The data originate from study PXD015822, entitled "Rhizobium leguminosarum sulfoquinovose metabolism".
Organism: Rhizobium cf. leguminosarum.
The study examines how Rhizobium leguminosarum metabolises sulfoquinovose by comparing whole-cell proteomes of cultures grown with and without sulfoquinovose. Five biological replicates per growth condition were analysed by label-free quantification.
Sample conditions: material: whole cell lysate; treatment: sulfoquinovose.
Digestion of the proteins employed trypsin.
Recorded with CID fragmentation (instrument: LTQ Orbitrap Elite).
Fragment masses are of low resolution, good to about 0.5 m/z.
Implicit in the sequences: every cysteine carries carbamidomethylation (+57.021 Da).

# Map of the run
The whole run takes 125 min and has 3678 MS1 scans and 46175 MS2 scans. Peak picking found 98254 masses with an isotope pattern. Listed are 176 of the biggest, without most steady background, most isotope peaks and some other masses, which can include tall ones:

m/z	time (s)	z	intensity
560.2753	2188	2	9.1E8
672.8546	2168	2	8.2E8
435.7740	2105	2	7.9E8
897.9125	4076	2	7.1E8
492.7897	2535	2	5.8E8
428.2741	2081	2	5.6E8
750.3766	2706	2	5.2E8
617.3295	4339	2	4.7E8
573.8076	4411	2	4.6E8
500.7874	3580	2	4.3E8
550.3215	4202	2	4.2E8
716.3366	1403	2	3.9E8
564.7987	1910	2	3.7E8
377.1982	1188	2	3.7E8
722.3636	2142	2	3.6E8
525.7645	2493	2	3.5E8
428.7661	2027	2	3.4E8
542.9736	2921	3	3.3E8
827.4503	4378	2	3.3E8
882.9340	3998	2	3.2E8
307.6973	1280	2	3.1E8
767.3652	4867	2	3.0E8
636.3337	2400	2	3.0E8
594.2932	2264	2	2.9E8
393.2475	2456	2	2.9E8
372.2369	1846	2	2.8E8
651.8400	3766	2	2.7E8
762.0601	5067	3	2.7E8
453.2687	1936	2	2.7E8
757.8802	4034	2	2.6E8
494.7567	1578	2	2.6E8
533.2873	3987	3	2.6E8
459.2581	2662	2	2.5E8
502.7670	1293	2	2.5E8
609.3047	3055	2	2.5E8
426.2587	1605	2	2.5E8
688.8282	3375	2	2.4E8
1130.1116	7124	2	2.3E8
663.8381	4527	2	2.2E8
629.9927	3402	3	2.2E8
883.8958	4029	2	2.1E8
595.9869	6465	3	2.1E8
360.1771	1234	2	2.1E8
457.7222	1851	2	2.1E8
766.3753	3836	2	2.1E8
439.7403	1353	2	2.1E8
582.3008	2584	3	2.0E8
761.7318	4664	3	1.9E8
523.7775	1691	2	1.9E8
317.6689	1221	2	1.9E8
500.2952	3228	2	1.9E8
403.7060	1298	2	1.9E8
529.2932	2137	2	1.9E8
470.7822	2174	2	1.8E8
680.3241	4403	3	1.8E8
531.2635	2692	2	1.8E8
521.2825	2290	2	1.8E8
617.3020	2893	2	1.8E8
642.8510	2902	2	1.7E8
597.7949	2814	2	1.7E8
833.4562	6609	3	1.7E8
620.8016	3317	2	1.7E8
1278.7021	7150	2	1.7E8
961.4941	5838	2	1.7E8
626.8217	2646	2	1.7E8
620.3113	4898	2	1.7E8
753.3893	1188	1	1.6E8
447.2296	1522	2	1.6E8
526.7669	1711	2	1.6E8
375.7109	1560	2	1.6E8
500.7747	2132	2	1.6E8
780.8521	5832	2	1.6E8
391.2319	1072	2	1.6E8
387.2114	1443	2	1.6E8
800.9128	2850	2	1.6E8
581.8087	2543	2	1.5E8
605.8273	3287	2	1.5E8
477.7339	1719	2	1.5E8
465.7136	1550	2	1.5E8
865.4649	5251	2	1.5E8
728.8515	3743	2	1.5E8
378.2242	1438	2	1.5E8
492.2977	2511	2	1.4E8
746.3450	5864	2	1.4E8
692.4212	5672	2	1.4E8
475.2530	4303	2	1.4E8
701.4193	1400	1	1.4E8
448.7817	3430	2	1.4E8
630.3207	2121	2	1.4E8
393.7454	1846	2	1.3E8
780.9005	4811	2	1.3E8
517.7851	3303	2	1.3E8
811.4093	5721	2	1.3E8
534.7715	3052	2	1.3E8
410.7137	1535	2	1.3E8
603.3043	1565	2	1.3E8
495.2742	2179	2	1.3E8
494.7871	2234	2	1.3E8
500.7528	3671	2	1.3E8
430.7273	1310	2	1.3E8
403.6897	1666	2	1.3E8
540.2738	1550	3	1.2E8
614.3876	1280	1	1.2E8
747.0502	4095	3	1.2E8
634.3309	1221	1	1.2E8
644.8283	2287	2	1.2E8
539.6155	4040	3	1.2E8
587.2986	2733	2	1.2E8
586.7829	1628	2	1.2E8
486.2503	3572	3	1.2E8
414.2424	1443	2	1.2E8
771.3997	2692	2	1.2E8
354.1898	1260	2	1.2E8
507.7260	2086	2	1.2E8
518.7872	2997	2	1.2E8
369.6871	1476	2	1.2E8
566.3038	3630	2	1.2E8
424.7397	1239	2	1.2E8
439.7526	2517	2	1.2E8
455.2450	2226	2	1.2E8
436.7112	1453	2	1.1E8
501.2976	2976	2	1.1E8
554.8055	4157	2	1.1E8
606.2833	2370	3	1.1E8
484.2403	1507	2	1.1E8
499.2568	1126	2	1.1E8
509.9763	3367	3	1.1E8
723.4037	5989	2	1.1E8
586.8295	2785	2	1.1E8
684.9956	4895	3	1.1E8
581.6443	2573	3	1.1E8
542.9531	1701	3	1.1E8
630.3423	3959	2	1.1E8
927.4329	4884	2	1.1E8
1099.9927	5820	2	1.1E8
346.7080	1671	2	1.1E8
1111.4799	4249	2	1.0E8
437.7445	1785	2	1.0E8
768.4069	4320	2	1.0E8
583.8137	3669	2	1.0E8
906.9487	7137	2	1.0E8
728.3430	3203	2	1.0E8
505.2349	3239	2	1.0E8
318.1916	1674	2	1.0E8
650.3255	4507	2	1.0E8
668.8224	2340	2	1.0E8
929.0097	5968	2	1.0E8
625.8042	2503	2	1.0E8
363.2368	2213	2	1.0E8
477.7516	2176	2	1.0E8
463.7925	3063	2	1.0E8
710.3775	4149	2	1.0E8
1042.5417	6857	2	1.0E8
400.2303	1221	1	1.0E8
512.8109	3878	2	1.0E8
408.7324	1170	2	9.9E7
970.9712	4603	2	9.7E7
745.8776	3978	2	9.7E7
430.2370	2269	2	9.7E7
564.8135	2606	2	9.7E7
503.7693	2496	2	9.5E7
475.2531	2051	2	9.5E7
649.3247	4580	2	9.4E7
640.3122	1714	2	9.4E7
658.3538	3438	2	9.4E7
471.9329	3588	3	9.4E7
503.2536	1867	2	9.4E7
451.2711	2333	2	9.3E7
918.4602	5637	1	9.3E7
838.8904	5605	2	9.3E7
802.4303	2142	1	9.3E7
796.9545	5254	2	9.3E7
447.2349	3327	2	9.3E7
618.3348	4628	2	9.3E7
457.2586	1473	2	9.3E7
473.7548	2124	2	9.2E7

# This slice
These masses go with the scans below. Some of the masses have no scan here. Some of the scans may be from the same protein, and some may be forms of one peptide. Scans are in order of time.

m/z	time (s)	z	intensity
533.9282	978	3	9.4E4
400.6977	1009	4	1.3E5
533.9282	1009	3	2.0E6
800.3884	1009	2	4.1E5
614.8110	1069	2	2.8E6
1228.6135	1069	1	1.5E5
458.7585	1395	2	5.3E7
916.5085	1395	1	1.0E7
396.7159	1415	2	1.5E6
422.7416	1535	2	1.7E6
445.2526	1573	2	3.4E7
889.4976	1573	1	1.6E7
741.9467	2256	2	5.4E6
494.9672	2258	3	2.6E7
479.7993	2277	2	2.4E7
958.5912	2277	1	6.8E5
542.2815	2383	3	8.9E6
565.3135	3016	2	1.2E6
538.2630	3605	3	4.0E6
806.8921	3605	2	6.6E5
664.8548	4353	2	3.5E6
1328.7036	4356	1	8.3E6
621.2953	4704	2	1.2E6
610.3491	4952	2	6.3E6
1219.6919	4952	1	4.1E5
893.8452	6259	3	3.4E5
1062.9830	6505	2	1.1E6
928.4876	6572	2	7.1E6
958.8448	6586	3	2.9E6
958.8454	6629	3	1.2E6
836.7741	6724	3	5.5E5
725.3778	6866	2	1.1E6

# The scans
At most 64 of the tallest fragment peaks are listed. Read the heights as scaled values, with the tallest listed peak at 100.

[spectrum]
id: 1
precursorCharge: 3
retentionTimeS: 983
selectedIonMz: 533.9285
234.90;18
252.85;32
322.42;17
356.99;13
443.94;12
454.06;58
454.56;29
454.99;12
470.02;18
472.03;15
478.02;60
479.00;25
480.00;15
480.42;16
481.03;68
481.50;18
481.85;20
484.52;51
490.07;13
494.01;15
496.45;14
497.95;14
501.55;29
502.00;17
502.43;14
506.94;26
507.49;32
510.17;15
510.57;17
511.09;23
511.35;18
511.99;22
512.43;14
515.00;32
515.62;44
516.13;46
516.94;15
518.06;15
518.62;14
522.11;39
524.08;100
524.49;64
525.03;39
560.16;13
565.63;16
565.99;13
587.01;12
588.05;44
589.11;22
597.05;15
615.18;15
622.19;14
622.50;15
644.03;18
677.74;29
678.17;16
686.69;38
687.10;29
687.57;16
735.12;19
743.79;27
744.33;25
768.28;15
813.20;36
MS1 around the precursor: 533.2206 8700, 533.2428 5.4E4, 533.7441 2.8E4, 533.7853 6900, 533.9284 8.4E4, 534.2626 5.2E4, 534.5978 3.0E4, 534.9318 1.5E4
Putative peptide: LNEIKDNEGSTHSR 0.99
Source protein: Large ribosomal subunit protein uL15 (rplO, B5ZYV4, Rhizobium leguminosarum)
Peak annotations:
- 502.00: y9++
- 565.99: y10++
- 622.50: y11++
- 686.69: y12++
- 743.79: y13++
- 507.49: b9++

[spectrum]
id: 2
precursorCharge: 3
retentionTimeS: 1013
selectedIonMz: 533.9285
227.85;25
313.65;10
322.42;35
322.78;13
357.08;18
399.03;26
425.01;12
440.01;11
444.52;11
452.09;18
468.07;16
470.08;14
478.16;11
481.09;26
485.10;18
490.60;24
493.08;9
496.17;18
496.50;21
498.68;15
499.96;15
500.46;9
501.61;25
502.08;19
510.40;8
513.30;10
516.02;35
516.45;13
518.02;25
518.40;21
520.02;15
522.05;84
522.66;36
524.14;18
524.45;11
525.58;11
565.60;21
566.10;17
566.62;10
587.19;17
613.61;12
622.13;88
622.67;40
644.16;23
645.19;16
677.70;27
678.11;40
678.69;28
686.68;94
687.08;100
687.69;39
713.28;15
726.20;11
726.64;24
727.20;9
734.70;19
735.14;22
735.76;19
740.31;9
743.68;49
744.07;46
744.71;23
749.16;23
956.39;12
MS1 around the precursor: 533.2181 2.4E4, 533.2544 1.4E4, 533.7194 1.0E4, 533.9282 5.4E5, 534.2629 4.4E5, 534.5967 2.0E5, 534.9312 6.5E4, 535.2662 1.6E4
Same precursor as scan 1 and at about the same time. Recurring here: that scan's y9++, y10++, y11++, y12++ and y13++.
Putative peptide: LNEIKDNEGSTHSR 0.99
Source protein: Large ribosomal subunit protein uL15 (rplO, B5ZYV4, Rhizobium leguminosarum)
Peak annotations:
- 399.03: y3
- 499.96: y4
- 587.19: y5
- 644.16: y6
- 501.61: y9++
- 565.60: y10++
- 622.13: y11++
- 687.08: y12++
- 743.68: y13++
- 357.08: b3
- 470.08: b4
- 956.39: b8
- 713.28: b6 or b13++

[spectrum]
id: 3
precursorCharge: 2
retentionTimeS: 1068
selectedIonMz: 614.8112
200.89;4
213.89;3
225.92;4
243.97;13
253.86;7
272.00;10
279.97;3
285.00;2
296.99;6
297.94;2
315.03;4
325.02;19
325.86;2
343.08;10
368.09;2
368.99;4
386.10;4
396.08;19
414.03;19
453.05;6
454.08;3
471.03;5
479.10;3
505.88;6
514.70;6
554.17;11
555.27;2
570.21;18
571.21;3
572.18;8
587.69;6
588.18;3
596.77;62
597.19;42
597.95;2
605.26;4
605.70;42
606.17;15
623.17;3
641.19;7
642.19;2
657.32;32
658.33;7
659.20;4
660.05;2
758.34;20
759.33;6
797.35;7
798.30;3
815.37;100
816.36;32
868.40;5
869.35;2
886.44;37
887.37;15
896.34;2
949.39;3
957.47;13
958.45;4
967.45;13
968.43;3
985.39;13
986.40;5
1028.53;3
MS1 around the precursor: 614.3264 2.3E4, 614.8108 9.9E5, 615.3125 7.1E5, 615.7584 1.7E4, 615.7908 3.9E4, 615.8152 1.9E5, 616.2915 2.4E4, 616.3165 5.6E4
Putative peptide: EAAAAGTSPTGAPK 0.99
Source protein: Transcriptional regulatory protein ChvI (A4U53_21465, A0A179BST8, Rhizobium leguminosarum)
Peak annotations:
- 570.21: y6
- 657.32: y7
- 758.34: y8
- 815.37: y9
- 886.44: y10
- 957.47: y11
- 1028.53: y12
- 514.70: y12++
- 200.89: b2
- 272.00: b3
- 343.08: b4
- 414.03: b5
- 572.18: b7
- 659.20: b8
- 985.39: b12
- 797.35: y9-H2O
- 868.40: y10-H2O
- 325.02: b4-H2O
- 396.08: b5-H2O
- 453.05: b6-H2O
- 554.17: b7-H2O
- 641.19: b8-H2O
- 896.34: b11-H2O
- 967.45: b12-H2O
- 386.10: a5
- 243.97: a3 or y2
- 605.70: p-H2O++
- 555.27: b7-H2O 13C
- 571.21: y6 13C
- 642.19: b8-H2O 13C
- 658.33: y7 13C
- 660.05: b8 13C
- 759.33: y8 13C
- 816.36: y9 13C
- 887.37: y10 13C
- 958.45: y11 13C
- 968.43: b12-H2O 13C
- 986.40: b12 13C

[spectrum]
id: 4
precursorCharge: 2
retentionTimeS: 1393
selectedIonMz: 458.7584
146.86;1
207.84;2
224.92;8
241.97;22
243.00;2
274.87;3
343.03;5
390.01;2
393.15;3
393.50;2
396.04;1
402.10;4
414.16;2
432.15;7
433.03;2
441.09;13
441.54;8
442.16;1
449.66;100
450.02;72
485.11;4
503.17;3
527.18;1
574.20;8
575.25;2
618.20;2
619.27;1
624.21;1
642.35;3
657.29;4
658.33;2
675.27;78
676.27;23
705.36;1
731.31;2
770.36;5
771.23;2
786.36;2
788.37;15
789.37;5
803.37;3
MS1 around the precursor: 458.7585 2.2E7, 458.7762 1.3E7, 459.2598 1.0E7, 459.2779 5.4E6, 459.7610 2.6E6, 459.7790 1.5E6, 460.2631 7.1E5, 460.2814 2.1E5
Putative peptide: IQTAIDAGK 0.99
Source protein: a variant or close relative of Large ribosomal subunit protein uL15 (rplO, B5ZYV4, Rhizobium leguminosarum)
Peak annotations:
- 390.01: y4
- 503.17: y5
- 574.20: y6
- 675.27: y7
- 803.37: y8
- 402.10: y8++
- 241.97: b2
- 343.03: b3
- 642.35: b6
- 770.36: b8
- 485.11: y5-H2O
- 657.29: y7-H2O
- 393.15: y8-H2O++
- 224.92: b2-NH3
- 449.66: p-H2O++
- 575.25: y6 13C
- 676.27: y7 13C
- 771.23: b8 13C

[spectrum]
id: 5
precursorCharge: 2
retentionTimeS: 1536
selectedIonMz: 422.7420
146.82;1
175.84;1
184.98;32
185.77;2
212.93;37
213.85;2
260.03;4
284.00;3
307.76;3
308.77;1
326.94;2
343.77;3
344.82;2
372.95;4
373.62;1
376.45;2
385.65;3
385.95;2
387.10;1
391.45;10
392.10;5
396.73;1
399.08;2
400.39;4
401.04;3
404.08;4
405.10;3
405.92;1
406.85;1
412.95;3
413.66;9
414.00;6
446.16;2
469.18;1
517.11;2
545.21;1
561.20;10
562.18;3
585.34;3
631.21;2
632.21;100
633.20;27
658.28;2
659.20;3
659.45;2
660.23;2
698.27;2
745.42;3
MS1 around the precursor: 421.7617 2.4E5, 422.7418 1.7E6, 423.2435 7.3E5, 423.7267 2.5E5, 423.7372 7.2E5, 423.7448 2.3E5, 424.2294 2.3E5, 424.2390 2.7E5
Putative peptide: VLADGELK 0.45; alternatively VLADGEIK 0.45
These differ only by I and L, which have the same mass.
Source protein: Large ribosomal subunit protein uL15 (rplO, B5ZYV4, Rhizobium leguminosarum)
Peak annotations (first sequence):
- 260.03: y2
- 561.20: y5
- 632.21: y6
- 745.42: y7
- 212.93: b2
- 284.00: b3
- 399.08: b4
- 585.34: b6
- 184.98: a2
- 413.66: p-H2O++
- 562.18: y5 13C
- 633.20: y6 13C

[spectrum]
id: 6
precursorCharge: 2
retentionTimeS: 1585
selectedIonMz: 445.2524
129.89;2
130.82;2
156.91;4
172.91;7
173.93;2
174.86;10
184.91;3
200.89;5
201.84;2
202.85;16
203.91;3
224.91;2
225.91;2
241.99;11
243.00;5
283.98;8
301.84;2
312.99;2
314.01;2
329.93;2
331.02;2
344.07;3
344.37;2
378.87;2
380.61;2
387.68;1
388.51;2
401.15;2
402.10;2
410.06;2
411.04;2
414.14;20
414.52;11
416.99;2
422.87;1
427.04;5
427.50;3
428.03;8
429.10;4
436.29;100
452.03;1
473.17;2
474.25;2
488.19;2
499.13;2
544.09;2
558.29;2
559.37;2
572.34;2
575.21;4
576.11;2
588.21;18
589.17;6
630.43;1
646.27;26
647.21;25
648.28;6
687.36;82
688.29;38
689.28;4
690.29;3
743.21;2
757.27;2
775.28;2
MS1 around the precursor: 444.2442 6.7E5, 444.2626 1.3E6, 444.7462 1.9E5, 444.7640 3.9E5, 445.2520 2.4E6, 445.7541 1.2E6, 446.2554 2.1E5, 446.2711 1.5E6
Putative peptide: TTVDAAALK 0.99
Source protein: a variant or close relative of Large ribosomal subunit protein uL15 (rplO, B5ZYV4, Rhizobium leguminosarum)
Peak annotations:
- 473.17: y5
- 588.21: y6
- 687.36: y7
- 202.85: b2
- 416.99: b4
- 743.21: b8
- 241.99: y2-H2O
- 184.91: b2-H2O
- 283.98: b3-H2O
- 174.86: a2
- 436.29: p-H2O++
- 589.17: y6 13C
- 688.29: y7 13C

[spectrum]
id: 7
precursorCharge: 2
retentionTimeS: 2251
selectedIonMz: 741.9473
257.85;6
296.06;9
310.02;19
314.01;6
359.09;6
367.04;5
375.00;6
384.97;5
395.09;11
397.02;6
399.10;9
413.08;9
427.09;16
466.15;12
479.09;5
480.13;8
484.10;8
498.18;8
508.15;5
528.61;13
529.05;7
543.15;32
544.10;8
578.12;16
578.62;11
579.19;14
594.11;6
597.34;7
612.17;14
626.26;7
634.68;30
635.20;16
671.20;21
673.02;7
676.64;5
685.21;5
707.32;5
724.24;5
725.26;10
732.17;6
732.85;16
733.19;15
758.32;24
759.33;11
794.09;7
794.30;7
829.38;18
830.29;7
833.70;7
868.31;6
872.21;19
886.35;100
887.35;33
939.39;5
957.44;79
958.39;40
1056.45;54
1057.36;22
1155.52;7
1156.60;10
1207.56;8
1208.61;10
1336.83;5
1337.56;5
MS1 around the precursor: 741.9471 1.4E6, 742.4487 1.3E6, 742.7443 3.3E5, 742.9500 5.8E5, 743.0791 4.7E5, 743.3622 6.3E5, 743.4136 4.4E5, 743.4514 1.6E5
Putative peptide: ITIVVAGASKPAVEK 0.99
Source protein: Large ribosomal subunit protein uL15 (rplO, B5ZYV4, Rhizobium leguminosarum)
Peak annotations:
- 375.00: y3
- 543.15: y5
- 671.20: y6
- 758.32: y7
- 829.38: y8
- 886.35: y9
- 957.44: y10
- 479.09: y10++
- 1056.45: y11
- 528.61: y11++
- 1155.52: y12
- 578.12: y12++
- 634.68: y13++
- 685.21: y14++
- 427.09: b4
- 597.34: b6
- 725.26: b8
- 1207.56: b13
- 868.31: y9-H2O
- 939.39: y10-H2O
- 310.02: b3-H2O
- 508.15: b5-H2O
- 707.32: b8-H2O
- 794.30: b9-H2O
- 399.10: a4
- 498.18: a5
- 732.85: p-H2O++
- 544.10: y5 13C
- 759.33: y7 13C
- 830.29: y8 13C
- 887.35: y9 13C
- 958.39: y10 13C
- 1057.36: y11 13C

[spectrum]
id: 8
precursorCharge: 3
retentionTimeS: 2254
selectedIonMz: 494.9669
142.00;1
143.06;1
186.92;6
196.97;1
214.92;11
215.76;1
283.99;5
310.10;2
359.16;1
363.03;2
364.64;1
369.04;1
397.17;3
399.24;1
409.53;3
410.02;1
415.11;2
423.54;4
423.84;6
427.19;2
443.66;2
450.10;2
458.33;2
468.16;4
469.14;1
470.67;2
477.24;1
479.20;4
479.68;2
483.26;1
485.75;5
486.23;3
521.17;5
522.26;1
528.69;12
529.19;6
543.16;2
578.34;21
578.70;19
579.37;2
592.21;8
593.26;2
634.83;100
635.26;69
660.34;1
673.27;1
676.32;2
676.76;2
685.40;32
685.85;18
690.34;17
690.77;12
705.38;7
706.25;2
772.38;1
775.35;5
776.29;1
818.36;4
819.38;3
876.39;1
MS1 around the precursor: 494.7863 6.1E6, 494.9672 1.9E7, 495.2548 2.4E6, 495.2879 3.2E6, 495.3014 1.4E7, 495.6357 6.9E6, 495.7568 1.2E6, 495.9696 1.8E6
The same neutral mass as scan 7, in a different charge state and at about the same time. The peaks in common include scan 7's b4, y5, y10++, y11++, y12++, y13++ and y14++.
Putative peptide: ITIVVAGASKPAVEK 0.99
Source protein: Large ribosomal subunit protein uL15 (rplO, B5ZYV4, Rhizobium leguminosarum)
Peak annotations:
- 543.16: y5
- 443.66: y9++
- 479.20: y10++
- 528.69: y11++
- 578.34: y12++
- 634.83: y13++
- 685.40: y14++
- 427.19: b4
- 214.92: b2 or y4-H2O++

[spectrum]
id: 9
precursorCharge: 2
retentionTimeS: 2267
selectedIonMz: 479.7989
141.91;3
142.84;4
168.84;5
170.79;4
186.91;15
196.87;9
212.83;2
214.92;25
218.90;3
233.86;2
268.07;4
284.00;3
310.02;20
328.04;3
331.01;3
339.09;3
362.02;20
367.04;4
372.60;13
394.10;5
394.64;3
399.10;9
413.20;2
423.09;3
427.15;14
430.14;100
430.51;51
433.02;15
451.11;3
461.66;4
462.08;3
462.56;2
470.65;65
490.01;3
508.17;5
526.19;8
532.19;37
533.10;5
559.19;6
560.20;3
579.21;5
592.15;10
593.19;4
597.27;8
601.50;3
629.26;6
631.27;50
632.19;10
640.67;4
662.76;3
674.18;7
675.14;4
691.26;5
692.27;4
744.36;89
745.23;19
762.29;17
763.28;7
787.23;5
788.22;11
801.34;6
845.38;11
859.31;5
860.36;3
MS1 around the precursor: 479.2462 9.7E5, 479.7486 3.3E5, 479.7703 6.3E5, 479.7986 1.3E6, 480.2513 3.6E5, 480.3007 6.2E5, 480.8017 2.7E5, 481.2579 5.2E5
Compared with scan 8, this peptide measures about 524.30 Da lighter. Shared peaks include scan 8's b4. Moved by the same mass, divided by the ion's charge: that scan's y13++ to 372.60 (y8++ here), y14++ to 423.09 (y9++ here).
Putative peptide: ITIVVAGASK 0.99
Source protein: Large ribosomal subunit protein uL15 (rplO, B5ZYV4, Rhizobium leguminosarum)
Peak annotations:
- 362.02: y4
- 433.02: y5
- 532.19: y6
- 631.27: y7
- 744.36: y8
- 372.60: y8++
- 845.38: y9
- 423.09: y9++
- 214.92: b2
- 328.04: b3
- 427.15: b4
- 526.19: b5
- 597.27: b6
- 196.87: b2-H2O
- 310.02: b3-H2O
- 508.17: b5-H2O
- 579.21: b6-H2O
- 186.91: a2
- 399.10: a4
- 470.65: p-H2O++
- 533.10: y6 13C
- 632.19: y7 13C
- 745.23: y8 13C

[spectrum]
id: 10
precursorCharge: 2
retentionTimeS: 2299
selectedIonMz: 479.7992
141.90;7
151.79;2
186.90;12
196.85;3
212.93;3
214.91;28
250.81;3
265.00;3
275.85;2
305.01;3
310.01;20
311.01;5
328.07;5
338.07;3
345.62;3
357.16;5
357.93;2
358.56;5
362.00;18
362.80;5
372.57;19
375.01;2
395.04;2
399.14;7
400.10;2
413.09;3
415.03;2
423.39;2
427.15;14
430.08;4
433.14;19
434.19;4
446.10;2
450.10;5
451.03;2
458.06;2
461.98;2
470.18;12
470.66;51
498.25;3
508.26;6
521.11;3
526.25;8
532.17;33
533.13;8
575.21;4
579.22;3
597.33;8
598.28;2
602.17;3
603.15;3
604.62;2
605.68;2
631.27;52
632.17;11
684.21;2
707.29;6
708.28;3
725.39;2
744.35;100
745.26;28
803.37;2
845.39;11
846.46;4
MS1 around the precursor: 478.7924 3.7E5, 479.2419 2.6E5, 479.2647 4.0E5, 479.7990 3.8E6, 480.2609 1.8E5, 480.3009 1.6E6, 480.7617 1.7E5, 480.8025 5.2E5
The same precursor as scan 9. Recurring here: scan 9's b6, y4, y5, y6, y7, y8, y8++ and y9.
Putative peptide: ITIVVAGASK 0.99
Source protein: Large ribosomal subunit protein uL15 (rplO, B5ZYV4, Rhizobium leguminosarum)
Peak annotations:
- 305.01: y3
- 362.00: y4
- 433.14: y5
- 532.17: y6
- 631.27: y7
- 744.35: y8
- 372.57: y8++
- 845.39: y9
- 214.91: b2
- 328.07: b3
- 427.15: b4
- 526.25: b5
- 597.33: b6
- 725.39: b8
- 310.01: b3-H2O
- 508.26: b5-H2O
- 579.22: b6-H2O
- 707.29: b8-H2O
- 186.90: a2
- 399.14: a4
- 498.25: a5
- 470.66: p-H2O++
- 434.19: y5 13C
- 533.13: y6 13C
- 598.28: b6 13C
- 632.17: y7 13C
- 708.28: b8-H2O 13C
- 745.26: y8 13C
- 846.46: y9 13C

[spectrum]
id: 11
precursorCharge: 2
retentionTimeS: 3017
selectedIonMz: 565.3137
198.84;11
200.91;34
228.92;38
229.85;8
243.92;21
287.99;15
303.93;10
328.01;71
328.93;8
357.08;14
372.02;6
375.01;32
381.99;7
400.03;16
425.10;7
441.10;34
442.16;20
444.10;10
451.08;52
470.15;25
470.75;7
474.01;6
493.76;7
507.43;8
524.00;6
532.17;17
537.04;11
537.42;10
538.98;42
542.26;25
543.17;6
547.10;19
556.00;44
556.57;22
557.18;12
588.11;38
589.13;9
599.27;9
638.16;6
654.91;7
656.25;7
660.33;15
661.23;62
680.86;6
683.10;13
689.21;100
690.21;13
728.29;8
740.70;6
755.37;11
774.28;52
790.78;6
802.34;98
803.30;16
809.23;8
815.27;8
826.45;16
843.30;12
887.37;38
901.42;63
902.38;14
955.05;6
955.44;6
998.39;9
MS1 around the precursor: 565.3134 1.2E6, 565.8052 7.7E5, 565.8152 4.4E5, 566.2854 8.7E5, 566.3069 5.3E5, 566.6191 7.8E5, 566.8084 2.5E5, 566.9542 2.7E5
Putative peptide: DIVITNVAER 0.99
Source protein: Helix-turn-helix transcriptional regulator (A4U53_26395, A0A179BL48, Rhizobium leguminosarum)
Peak annotations:
- 303.93: y2
- 375.01: y3
- 474.01: y4
- 588.11: y5
- 689.21: y6
- 802.34: y7
- 901.42: y8
- 451.08: y8++
- 228.92: b2
- 328.01: b3
- 441.10: b4
- 542.26: b5
- 656.25: b6
- 755.37: b7
- 826.45: b8
- 955.44: b9
- 357.08: y3-H2O
- 638.16: b6-H2O
- 809.23: b8-NH3
- 200.91: a2
- 556.00: p-H2O++
- 543.17: b5 13C
- 589.13: y5 13C
- 690.21: y6 13C
- 803.30: y7 13C
- 902.38: y8 13C

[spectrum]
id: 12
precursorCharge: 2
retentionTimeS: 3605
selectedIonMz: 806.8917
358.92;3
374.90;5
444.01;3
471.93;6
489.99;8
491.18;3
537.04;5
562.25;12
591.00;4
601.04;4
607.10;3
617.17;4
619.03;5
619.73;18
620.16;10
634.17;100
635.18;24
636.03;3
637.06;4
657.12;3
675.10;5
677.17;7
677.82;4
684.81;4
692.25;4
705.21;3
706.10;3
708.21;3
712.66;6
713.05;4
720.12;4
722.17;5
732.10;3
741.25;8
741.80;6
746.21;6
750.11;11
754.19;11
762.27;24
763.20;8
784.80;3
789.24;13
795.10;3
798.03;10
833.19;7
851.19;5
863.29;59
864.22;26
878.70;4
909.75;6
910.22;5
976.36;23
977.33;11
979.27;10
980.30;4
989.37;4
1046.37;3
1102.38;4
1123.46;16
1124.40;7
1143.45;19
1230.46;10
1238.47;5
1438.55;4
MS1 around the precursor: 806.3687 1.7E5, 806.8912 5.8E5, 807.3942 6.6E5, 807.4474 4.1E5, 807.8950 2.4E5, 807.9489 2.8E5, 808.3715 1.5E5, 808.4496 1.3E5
Putative peptide: MGADDFITKPFSQR 0.99
Source protein: Transcriptional regulatory protein ChvI (A4U53_21465, A0A179BST8, Rhizobium leguminosarum)
Peak annotations:
- 537.04: y4
- 634.17: y5
- 762.27: y6
- 863.29: y7
- 976.36: y8
- 1123.46: y9
- 562.25: y9++
- 1238.47: y10
- 619.73: y10++
- 677.17: y11++
- 712.66: y12++
- 741.25: y13++
- 374.90: b4
- 489.99: b5
- 637.06: b6
- 750.11: b7
- 851.19: b8
- 979.27: b9
- 1438.55: b13
- 617.17: y5-NH3
- 471.93: b5-H2O
- 619.03: b6-H2O
- 732.10: b7-H2O
- 833.19: b8-H2O
- 722.17: a7
- 798.03: p-H2O++
- 491.18: b5 13C
- 635.18: y5 13C
- 763.20: y6 13C
- 864.22: y7 13C
- 977.33: y8 13C
- 980.30: b9 13C
- 1124.40: y9 13C

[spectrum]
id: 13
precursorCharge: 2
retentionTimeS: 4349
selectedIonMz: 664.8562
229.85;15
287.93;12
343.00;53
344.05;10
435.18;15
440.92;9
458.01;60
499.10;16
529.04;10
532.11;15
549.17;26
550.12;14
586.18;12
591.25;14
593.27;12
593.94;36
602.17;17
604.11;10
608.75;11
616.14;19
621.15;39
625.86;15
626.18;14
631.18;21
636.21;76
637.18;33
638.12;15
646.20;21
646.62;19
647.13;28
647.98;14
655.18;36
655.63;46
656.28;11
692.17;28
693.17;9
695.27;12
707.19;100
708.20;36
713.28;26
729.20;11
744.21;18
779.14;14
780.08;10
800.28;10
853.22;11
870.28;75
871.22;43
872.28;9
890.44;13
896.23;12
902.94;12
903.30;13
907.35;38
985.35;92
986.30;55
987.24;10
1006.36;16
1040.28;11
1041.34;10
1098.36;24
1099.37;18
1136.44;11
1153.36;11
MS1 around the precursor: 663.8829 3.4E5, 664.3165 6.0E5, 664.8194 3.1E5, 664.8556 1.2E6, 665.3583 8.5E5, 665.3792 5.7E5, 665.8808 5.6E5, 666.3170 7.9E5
Putative peptide: AGGTVTLLSAPAAAE 0.90
Source protein: Large ribosomal subunit protein uL15 (rplO, B5ZYV4, Rhizobium leguminosarum)
Peak annotations:
- 458.01: y5
- 529.04: y6
- 616.14: y7
- 729.20: y8
- 713.28: b8
- 800.28: b9
- 695.27: b8-H2O
- 655.63: p-H2O++

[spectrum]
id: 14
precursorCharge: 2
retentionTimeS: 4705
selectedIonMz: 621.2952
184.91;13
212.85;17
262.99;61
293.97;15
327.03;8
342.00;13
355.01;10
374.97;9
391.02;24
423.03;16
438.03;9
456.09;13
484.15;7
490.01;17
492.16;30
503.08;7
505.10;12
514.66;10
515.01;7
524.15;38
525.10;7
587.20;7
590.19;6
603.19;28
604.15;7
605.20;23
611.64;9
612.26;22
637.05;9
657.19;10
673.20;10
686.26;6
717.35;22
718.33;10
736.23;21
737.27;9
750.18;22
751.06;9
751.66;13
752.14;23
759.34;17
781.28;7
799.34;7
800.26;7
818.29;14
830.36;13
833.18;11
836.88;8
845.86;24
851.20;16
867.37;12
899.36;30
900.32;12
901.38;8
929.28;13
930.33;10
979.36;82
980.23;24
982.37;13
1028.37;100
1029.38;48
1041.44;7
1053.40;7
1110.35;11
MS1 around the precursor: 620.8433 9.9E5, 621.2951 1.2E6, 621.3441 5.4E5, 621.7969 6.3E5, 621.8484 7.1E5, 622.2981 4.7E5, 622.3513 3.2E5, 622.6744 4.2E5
Compared with scan 12, the neutral mass is about 371.19 Da lighter. The peaks in common include scan 12's b4, b5, b6, b7, b8 and b9. Moved by the same mass: scan 12's y5 to 262.99 (y2 here), y6 to 391.02 (y3 here), y7 to 492.16 (y4 here), y8 to 605.20 (y5 here), y10 to 867.37 (y7 here).
Putative peptide: MGADDFITKPF 0.99
Source protein: Transcriptional regulatory protein ChvI (A4U53_21465, A0A179BST8, Rhizobium leguminosarum)
Peak annotations:
- 262.99: y2
- 391.02: y3
- 492.16: y4
- 605.20: y5
- 867.37: y7
- 982.37: y8
- 1053.40: y9
- 1110.35: y10
- 374.97: b4
- 490.01: b5
- 637.05: b6
- 750.18: b7
- 851.20: b8
- 979.36: b9
- 587.20: y5-H2O
- 833.18: b8-H2O
- 612.26: p-H2O++
- 751.06: b7 13C
- 980.23: b9 13C

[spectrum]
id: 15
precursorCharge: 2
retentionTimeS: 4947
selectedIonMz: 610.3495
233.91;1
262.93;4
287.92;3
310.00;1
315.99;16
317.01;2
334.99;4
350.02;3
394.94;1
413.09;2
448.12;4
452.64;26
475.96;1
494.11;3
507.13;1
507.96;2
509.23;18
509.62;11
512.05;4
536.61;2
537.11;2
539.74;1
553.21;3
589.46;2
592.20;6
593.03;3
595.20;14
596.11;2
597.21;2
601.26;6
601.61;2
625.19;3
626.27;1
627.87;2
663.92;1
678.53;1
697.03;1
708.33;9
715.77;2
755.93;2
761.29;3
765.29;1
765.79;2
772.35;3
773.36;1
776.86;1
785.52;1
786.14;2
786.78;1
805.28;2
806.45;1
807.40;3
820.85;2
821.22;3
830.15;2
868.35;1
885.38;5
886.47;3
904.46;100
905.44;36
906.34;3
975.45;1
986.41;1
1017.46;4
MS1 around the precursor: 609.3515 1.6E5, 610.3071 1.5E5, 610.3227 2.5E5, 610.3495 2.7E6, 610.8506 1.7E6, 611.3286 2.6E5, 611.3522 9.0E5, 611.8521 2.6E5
Putative peptide: SDIPVIFLTSK 0.99
Source protein: Transcriptional regulatory protein ChvI (A4U53_21465, A0A179BST8, Rhizobium leguminosarum)
Peak annotations:
- 334.99: y3
- 448.12: y4
- 595.20: y5
- 708.33: y6
- 807.40: y7
- 904.46: y8
- 452.64: y8++
- 1017.46: y9
- 509.23: y9++
- 315.99: b3
- 413.09: b4
- 512.05: b5
- 625.19: b6
- 772.35: b7
- 885.38: b8
- 494.11: b5-H2O
- 287.92: a3
- 601.26: p-H2O++
- 596.11: y5 13C
- 626.27: b6 13C
- 773.36: b7 13C
- 905.44: y8 13C

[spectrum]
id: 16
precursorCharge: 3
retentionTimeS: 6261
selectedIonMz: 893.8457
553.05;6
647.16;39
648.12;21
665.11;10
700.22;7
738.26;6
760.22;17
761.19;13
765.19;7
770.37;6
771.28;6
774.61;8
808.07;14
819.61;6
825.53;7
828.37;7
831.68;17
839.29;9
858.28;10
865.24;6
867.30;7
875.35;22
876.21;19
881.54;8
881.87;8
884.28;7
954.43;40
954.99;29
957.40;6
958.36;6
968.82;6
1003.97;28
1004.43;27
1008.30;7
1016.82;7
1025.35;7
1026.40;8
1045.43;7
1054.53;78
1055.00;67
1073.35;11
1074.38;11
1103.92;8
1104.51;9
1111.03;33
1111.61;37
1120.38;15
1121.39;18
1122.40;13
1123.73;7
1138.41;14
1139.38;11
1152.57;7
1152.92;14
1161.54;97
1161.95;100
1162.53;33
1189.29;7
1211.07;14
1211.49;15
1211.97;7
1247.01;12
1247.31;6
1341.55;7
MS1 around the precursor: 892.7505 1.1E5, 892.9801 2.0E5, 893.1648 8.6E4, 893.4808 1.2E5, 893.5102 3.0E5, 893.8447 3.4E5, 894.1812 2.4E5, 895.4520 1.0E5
Putative peptide: GEAVTLTVTEFLILHSLAQRPGVVK isolated at M+1 0.90
Source protein: Transcriptional regulatory protein ChvI (A4U53_21465, A0A179BST8, Rhizobium leguminosarum)
Peak annotations:
- 954.43: y17++
- 1004.43: y18++
- 1055.00: y19++
- 1111.61: y20++
- 1161.95: y21++
- 1211.49: y22++
- 808.07: y22+++
- 1247.01: y23++
- 831.68: y23+++
- 1152.92: y21-H2O++

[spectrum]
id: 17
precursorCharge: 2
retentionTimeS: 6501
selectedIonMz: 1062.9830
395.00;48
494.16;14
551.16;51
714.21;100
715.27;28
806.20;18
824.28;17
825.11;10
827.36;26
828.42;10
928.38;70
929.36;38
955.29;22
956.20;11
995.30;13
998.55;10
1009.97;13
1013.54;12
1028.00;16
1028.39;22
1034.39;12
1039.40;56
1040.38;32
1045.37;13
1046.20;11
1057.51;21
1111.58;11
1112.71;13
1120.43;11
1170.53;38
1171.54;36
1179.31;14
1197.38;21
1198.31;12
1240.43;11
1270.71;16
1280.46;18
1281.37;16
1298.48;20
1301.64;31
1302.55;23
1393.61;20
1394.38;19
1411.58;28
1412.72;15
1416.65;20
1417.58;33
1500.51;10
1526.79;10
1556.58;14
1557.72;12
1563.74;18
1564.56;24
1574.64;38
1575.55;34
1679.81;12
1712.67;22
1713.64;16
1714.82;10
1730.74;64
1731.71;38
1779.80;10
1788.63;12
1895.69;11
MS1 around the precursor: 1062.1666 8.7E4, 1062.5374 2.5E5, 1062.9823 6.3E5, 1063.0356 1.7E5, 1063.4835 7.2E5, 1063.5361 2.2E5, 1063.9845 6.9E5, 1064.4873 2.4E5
Putative peptide: MVDTDFDMIETLYGVGYR 0.99
Source protein: Transcriptional regulatory protein ChvI (A4U53_21465, A0A179BST8, Rhizobium leguminosarum)
Peak annotations:
- 395.00: y3
- 494.16: y4
- 551.16: y5
- 714.21: y6
- 827.36: y7
- 928.38: y8
- 1057.51: y9
- 1170.53: y10
- 1301.64: y11
- 1416.65: y12
- 1563.74: y13
- 1779.80: y15
- 824.28: b7
- 955.29: b8
- 1197.38: b10
- 1298.48: b11
- 1411.58: b12
- 1574.64: b13
- 1730.74: b15
- 806.20: b7-H2O
- 1179.31: b10-H2O
- 1280.46: b11-H2O
- 1393.61: b12-H2O
- 1556.58: b13-H2O
- 1712.67: b15-H2O
- 715.27: y6 13C
- 825.11: b7 13C
- 828.42: y7 13C
- 929.36: y8 13C
- 956.20: b8 13C
- 1198.31: b10 13C
- 1281.37: b11-H2O 13C
- 1302.55: y11 13C
- 1412.72: b12 13C
- 1557.72: b13-H2O 13C
- 1575.55: b13 13C
- 1713.64: b15-H2O 13C
- 1731.71: b15 13C

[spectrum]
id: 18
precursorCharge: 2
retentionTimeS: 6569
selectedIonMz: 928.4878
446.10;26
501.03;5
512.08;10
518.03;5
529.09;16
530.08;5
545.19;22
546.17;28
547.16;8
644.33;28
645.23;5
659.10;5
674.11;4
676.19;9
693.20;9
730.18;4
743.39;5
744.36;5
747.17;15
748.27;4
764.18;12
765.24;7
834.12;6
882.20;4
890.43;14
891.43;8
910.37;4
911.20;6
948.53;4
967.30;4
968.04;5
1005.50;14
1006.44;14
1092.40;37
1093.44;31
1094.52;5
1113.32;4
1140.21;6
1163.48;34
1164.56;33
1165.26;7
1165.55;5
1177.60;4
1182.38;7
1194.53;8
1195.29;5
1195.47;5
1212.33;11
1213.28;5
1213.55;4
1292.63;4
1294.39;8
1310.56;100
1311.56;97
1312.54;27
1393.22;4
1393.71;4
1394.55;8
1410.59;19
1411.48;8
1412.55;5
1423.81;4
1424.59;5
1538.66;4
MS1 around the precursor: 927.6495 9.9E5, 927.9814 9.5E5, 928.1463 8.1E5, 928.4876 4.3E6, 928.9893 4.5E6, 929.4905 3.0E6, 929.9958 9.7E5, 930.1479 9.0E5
Putative peptide: GFNNIFASDFVVVSLAR 0.99
Source protein: Large ribosomal subunit protein uL15 (rplO, B5ZYV4, Rhizobium leguminosarum)
Peak annotations:
- 446.10: y4
- 545.19: y5
- 644.33: y6
- 743.39: y7
- 890.43: y8
- 1005.50: y9
- 1092.40: y10
- 1163.48: y11
- 1310.56: y12
- 546.17: b5
- 693.20: b6
- 764.18: b7
- 1113.32: b10
- 1212.33: b11
- 1410.59: b13
- 1292.63: y12-H2O
- 529.09: b5-NH3
- 676.19: b6-NH3
- 747.17: b7-NH3
- 1194.53: b11-H2O
- 1294.39: b12-NH3
- 530.08: b5-NH3 13C
- 547.16: b5 13C
- 645.23: y6 13C
- 748.27: b7-NH3 13C
- 765.24: b7 13C
- 891.43: y8 13C
- 1093.44: y10 13C
- 1213.28: b11 13C
- 1411.48: b13 13C

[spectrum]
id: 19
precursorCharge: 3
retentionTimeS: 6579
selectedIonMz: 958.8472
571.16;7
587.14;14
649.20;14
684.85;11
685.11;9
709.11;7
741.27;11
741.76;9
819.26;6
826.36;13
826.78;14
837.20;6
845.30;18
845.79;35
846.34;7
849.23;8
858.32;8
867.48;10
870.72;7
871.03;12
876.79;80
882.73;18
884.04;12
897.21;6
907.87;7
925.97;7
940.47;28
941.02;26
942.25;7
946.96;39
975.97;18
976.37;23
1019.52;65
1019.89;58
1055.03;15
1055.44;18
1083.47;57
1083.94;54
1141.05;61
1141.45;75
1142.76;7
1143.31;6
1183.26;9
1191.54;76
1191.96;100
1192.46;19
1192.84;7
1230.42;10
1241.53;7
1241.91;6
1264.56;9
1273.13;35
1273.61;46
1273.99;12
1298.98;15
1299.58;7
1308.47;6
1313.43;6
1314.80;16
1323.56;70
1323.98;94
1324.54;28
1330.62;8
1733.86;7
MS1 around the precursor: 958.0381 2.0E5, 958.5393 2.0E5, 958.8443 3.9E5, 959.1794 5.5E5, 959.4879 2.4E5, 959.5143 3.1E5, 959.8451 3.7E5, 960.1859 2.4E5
Putative peptide: VETYTDGASALDGLLARPPQLAIFDIK 0.99
Source protein: Transcriptional regulatory protein ChvI (A4U53_21465, A0A179BST8, Rhizobium leguminosarum)
Peak annotations:
- 684.85: y12++
- 741.27: y13++
- 826.78: y15++
- 884.04: y16++
- 940.47: y17++
- 976.37: y18++
- 1019.52: y19++
- 1055.44: y20++
- 1083.47: y21++
- 1141.05: y22++
- 1191.96: y23++
- 1273.61: y24++
- 849.23: y24+++
- 1323.98: y25++
- 925.97: y26+++
- 709.11: b6
- 837.20: b8
- 1733.86: b17
- 867.48: b17++
- 1308.47: b25++
- 1314.80: y25-H2O++

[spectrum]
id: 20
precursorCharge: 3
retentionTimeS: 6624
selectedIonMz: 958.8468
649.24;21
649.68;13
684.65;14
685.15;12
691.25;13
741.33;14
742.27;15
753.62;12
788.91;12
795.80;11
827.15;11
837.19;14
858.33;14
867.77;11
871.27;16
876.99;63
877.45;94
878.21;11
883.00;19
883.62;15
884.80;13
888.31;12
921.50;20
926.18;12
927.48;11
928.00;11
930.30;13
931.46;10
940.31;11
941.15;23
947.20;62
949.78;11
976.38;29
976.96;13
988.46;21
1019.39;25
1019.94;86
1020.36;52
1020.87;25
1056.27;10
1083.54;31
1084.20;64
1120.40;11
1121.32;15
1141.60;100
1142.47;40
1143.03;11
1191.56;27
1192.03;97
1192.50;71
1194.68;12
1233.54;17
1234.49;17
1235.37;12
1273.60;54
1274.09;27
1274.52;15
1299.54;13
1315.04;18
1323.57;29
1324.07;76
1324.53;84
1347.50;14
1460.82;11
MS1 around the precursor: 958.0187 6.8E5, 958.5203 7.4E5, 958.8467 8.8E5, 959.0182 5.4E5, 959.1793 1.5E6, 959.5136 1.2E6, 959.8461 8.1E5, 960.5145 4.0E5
Same precursor as scan 19. Recurring here: that scan's y12++, y13++, y18++, y19++, y21++, y23++, y24++ and y25++.
Putative peptide: VETYTDGASALDGLLARPPQLAIFDIK 0.99
Source protein: Transcriptional regulatory protein ChvI (A4U53_21465, A0A179BST8, Rhizobium leguminosarum)
Peak annotations:
- 1141.60: y10
- 685.15: y12++
- 741.33: y13++
- 976.38: y18++
- 1019.94: y19++
- 1083.54: y21++
- 1192.03: y23++
- 1273.60: y24++
- 1324.07: y25++
- 837.19: b8
- 867.77: b17++
- 691.25: b6-H2O
- 1142.47: y10 13C

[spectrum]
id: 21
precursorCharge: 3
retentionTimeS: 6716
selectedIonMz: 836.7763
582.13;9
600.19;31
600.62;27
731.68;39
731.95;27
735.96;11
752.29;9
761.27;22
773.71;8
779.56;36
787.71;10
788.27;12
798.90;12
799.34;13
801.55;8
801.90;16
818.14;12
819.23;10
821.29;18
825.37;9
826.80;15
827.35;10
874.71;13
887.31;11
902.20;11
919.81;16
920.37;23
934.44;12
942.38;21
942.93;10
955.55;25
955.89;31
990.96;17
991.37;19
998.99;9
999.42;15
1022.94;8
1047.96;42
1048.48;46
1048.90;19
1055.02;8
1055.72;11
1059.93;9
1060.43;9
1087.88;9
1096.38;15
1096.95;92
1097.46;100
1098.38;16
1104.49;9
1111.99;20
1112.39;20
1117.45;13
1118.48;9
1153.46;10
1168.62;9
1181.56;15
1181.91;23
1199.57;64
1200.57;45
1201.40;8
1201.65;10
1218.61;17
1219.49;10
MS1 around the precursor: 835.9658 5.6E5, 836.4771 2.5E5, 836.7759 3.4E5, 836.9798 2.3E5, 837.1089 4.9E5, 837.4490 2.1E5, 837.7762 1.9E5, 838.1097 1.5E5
Putative peptide: SDIPVIFLTSKDEEIDELFGLK 0.95
Source protein: Transcriptional regulatory protein ChvI (A4U53_21465, A0A179BST8, Rhizobium leguminosarum)
Peak annotations:
- 821.29: y7
- 934.44: y8
- 998.99: y17++
- 1048.48: y18++
- 1097.46: y19++
- 902.20: b16++
- 1022.94: b18++
- 1181.91: b21++

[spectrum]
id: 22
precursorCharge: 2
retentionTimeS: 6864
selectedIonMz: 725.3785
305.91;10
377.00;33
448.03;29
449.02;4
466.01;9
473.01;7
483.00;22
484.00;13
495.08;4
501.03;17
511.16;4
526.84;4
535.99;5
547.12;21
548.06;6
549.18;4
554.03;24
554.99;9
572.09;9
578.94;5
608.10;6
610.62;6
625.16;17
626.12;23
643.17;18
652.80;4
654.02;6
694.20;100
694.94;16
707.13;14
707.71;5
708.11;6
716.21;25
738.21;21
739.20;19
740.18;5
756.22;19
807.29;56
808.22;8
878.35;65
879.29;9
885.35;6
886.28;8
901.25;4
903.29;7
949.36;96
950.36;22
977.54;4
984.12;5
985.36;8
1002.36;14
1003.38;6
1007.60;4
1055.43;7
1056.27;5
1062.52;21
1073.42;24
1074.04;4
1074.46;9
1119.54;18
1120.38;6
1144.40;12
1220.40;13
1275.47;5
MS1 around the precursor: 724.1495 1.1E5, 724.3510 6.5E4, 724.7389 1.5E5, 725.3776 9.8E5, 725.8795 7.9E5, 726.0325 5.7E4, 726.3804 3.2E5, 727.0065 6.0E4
Putative peptide: AGRGETAIEAYRR 0.45
Source protein: Putative TPR repeat domain protein (CUJ84_Chr000229, A0A2K9YXE0, Rhizobium leguminosarum), if the peptide is right
Peak annotations:
- 694.20: y5
- 807.29: y6
- 878.35: y7
- 572.09: b6
- 643.17: b7
- 756.22: b8
- 885.35: b9
- 1119.54: b11
- 1275.47: b12
- 547.12: y4-H2O
- 625.16: b7-H2O
- 626.12: b7-NH3
- 738.21: b8-H2O
- 716.21: p-H2O++
- 548.06: y4-H2O 13C
- 808.22: y6 13C
- 879.29: y7 13C
- 1120.38: b11 13C

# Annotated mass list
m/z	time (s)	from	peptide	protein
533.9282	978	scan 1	LNEIKDNEGSTHSR	rplO
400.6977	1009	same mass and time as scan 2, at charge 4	LNEIKDNEGSTHSR	rplO
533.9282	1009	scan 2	LNEIKDNEGSTHSR	rplO
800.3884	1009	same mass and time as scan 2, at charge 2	LNEIKDNEGSTHSR	rplO
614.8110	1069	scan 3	EAAAAGTSPTGAPK	Transcriptional regulatory protein ChvI (A0A179BST8)
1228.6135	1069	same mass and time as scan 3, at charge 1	EAAAAGTSPTGAPK	Transcriptional regulatory protein ChvI (A0A179BST8)
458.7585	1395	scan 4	IQTAIDAGK	a variant or close relative of rplO
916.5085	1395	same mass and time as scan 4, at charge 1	IQTAIDAGK	a variant or close relative of rplO
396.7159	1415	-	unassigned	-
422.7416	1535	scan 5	VLADGELK (I or L uncertain)	rplO
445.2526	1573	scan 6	TTVDAAALK	a variant or close relative of rplO
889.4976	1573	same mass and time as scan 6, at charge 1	TTVDAAALK	a variant or close relative of rplO
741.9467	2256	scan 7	ITIVVAGASKPAVEK	rplO
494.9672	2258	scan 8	ITIVVAGASKPAVEK	rplO
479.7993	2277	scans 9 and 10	ITIVVAGASK	rplO
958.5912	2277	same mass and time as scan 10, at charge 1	ITIVVAGASK	rplO
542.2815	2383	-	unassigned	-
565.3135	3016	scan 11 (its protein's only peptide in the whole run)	DIVITNVAER	Helix-turn-helix transcriptional regulator (A0A179BL48) (rests on one peptide)
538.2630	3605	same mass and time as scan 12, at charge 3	MGADDFITKPFSQR	Transcriptional regulatory protein ChvI (A0A179BST8)
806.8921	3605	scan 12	MGADDFITKPFSQR	Transcriptional regulatory protein ChvI (A0A179BST8)
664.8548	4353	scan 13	AGGTVTLLSAPAAAE	rplO
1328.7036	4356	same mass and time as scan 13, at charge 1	AGGTVTLLSAPAAAE	rplO
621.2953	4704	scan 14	MGADDFITKPF	Transcriptional regulatory protein ChvI (A0A179BST8)
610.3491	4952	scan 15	SDIPVIFLTSK	Transcriptional regulatory protein ChvI (A0A179BST8)
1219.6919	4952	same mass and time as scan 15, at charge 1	SDIPVIFLTSK	Transcriptional regulatory protein ChvI (A0A179BST8)
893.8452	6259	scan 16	GEAVTLTVTEFLILHSLAQRPGVVK isolated at M+1	Transcriptional regulatory protein ChvI (A0A179BST8)
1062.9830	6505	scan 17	MVDTDFDMIETLYGVGYR	Transcriptional regulatory protein ChvI (A0A179BST8)
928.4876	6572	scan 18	GFNNIFASDFVVVSLAR	rplO
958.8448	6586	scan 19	VETYTDGASALDGLLARPPQLAIFDIK	Transcriptional regulatory protein ChvI (A0A179BST8)
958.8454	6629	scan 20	VETYTDGASALDGLLARPPQLAIFDIK	Transcriptional regulatory protein ChvI (A0A179BST8)
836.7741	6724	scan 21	SDIPVIFLTSKDEEIDELFGLK	Transcriptional regulatory protein ChvI (A0A179BST8)
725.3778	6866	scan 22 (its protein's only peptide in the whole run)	AGRGETAIEAYRR (only a guess)	Putative TPR repeat domain protein (A0A2K9YXE0), if the peptide is right (rests on one peptide)

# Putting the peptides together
- Scans 1, 2, 4, 5, 6, 7, 8, 9, 10, 13 and 18: 8 peptides of Large ribosomal subunit protein uL15 (rplO, B5ZYV4, Rhizobium leguminosarum) or of its close relatives.
- Scans 3, 12, 14, 15, 16, 17, 19, 20 and 21: 8 peptides of Transcriptional regulatory protein ChvI (A4U53_21465, A0A179BST8, Rhizobium leguminosarum). These scans cover residues 34-60, 77-112, 129-142, 170-194 and 228-245 of its 250 residues.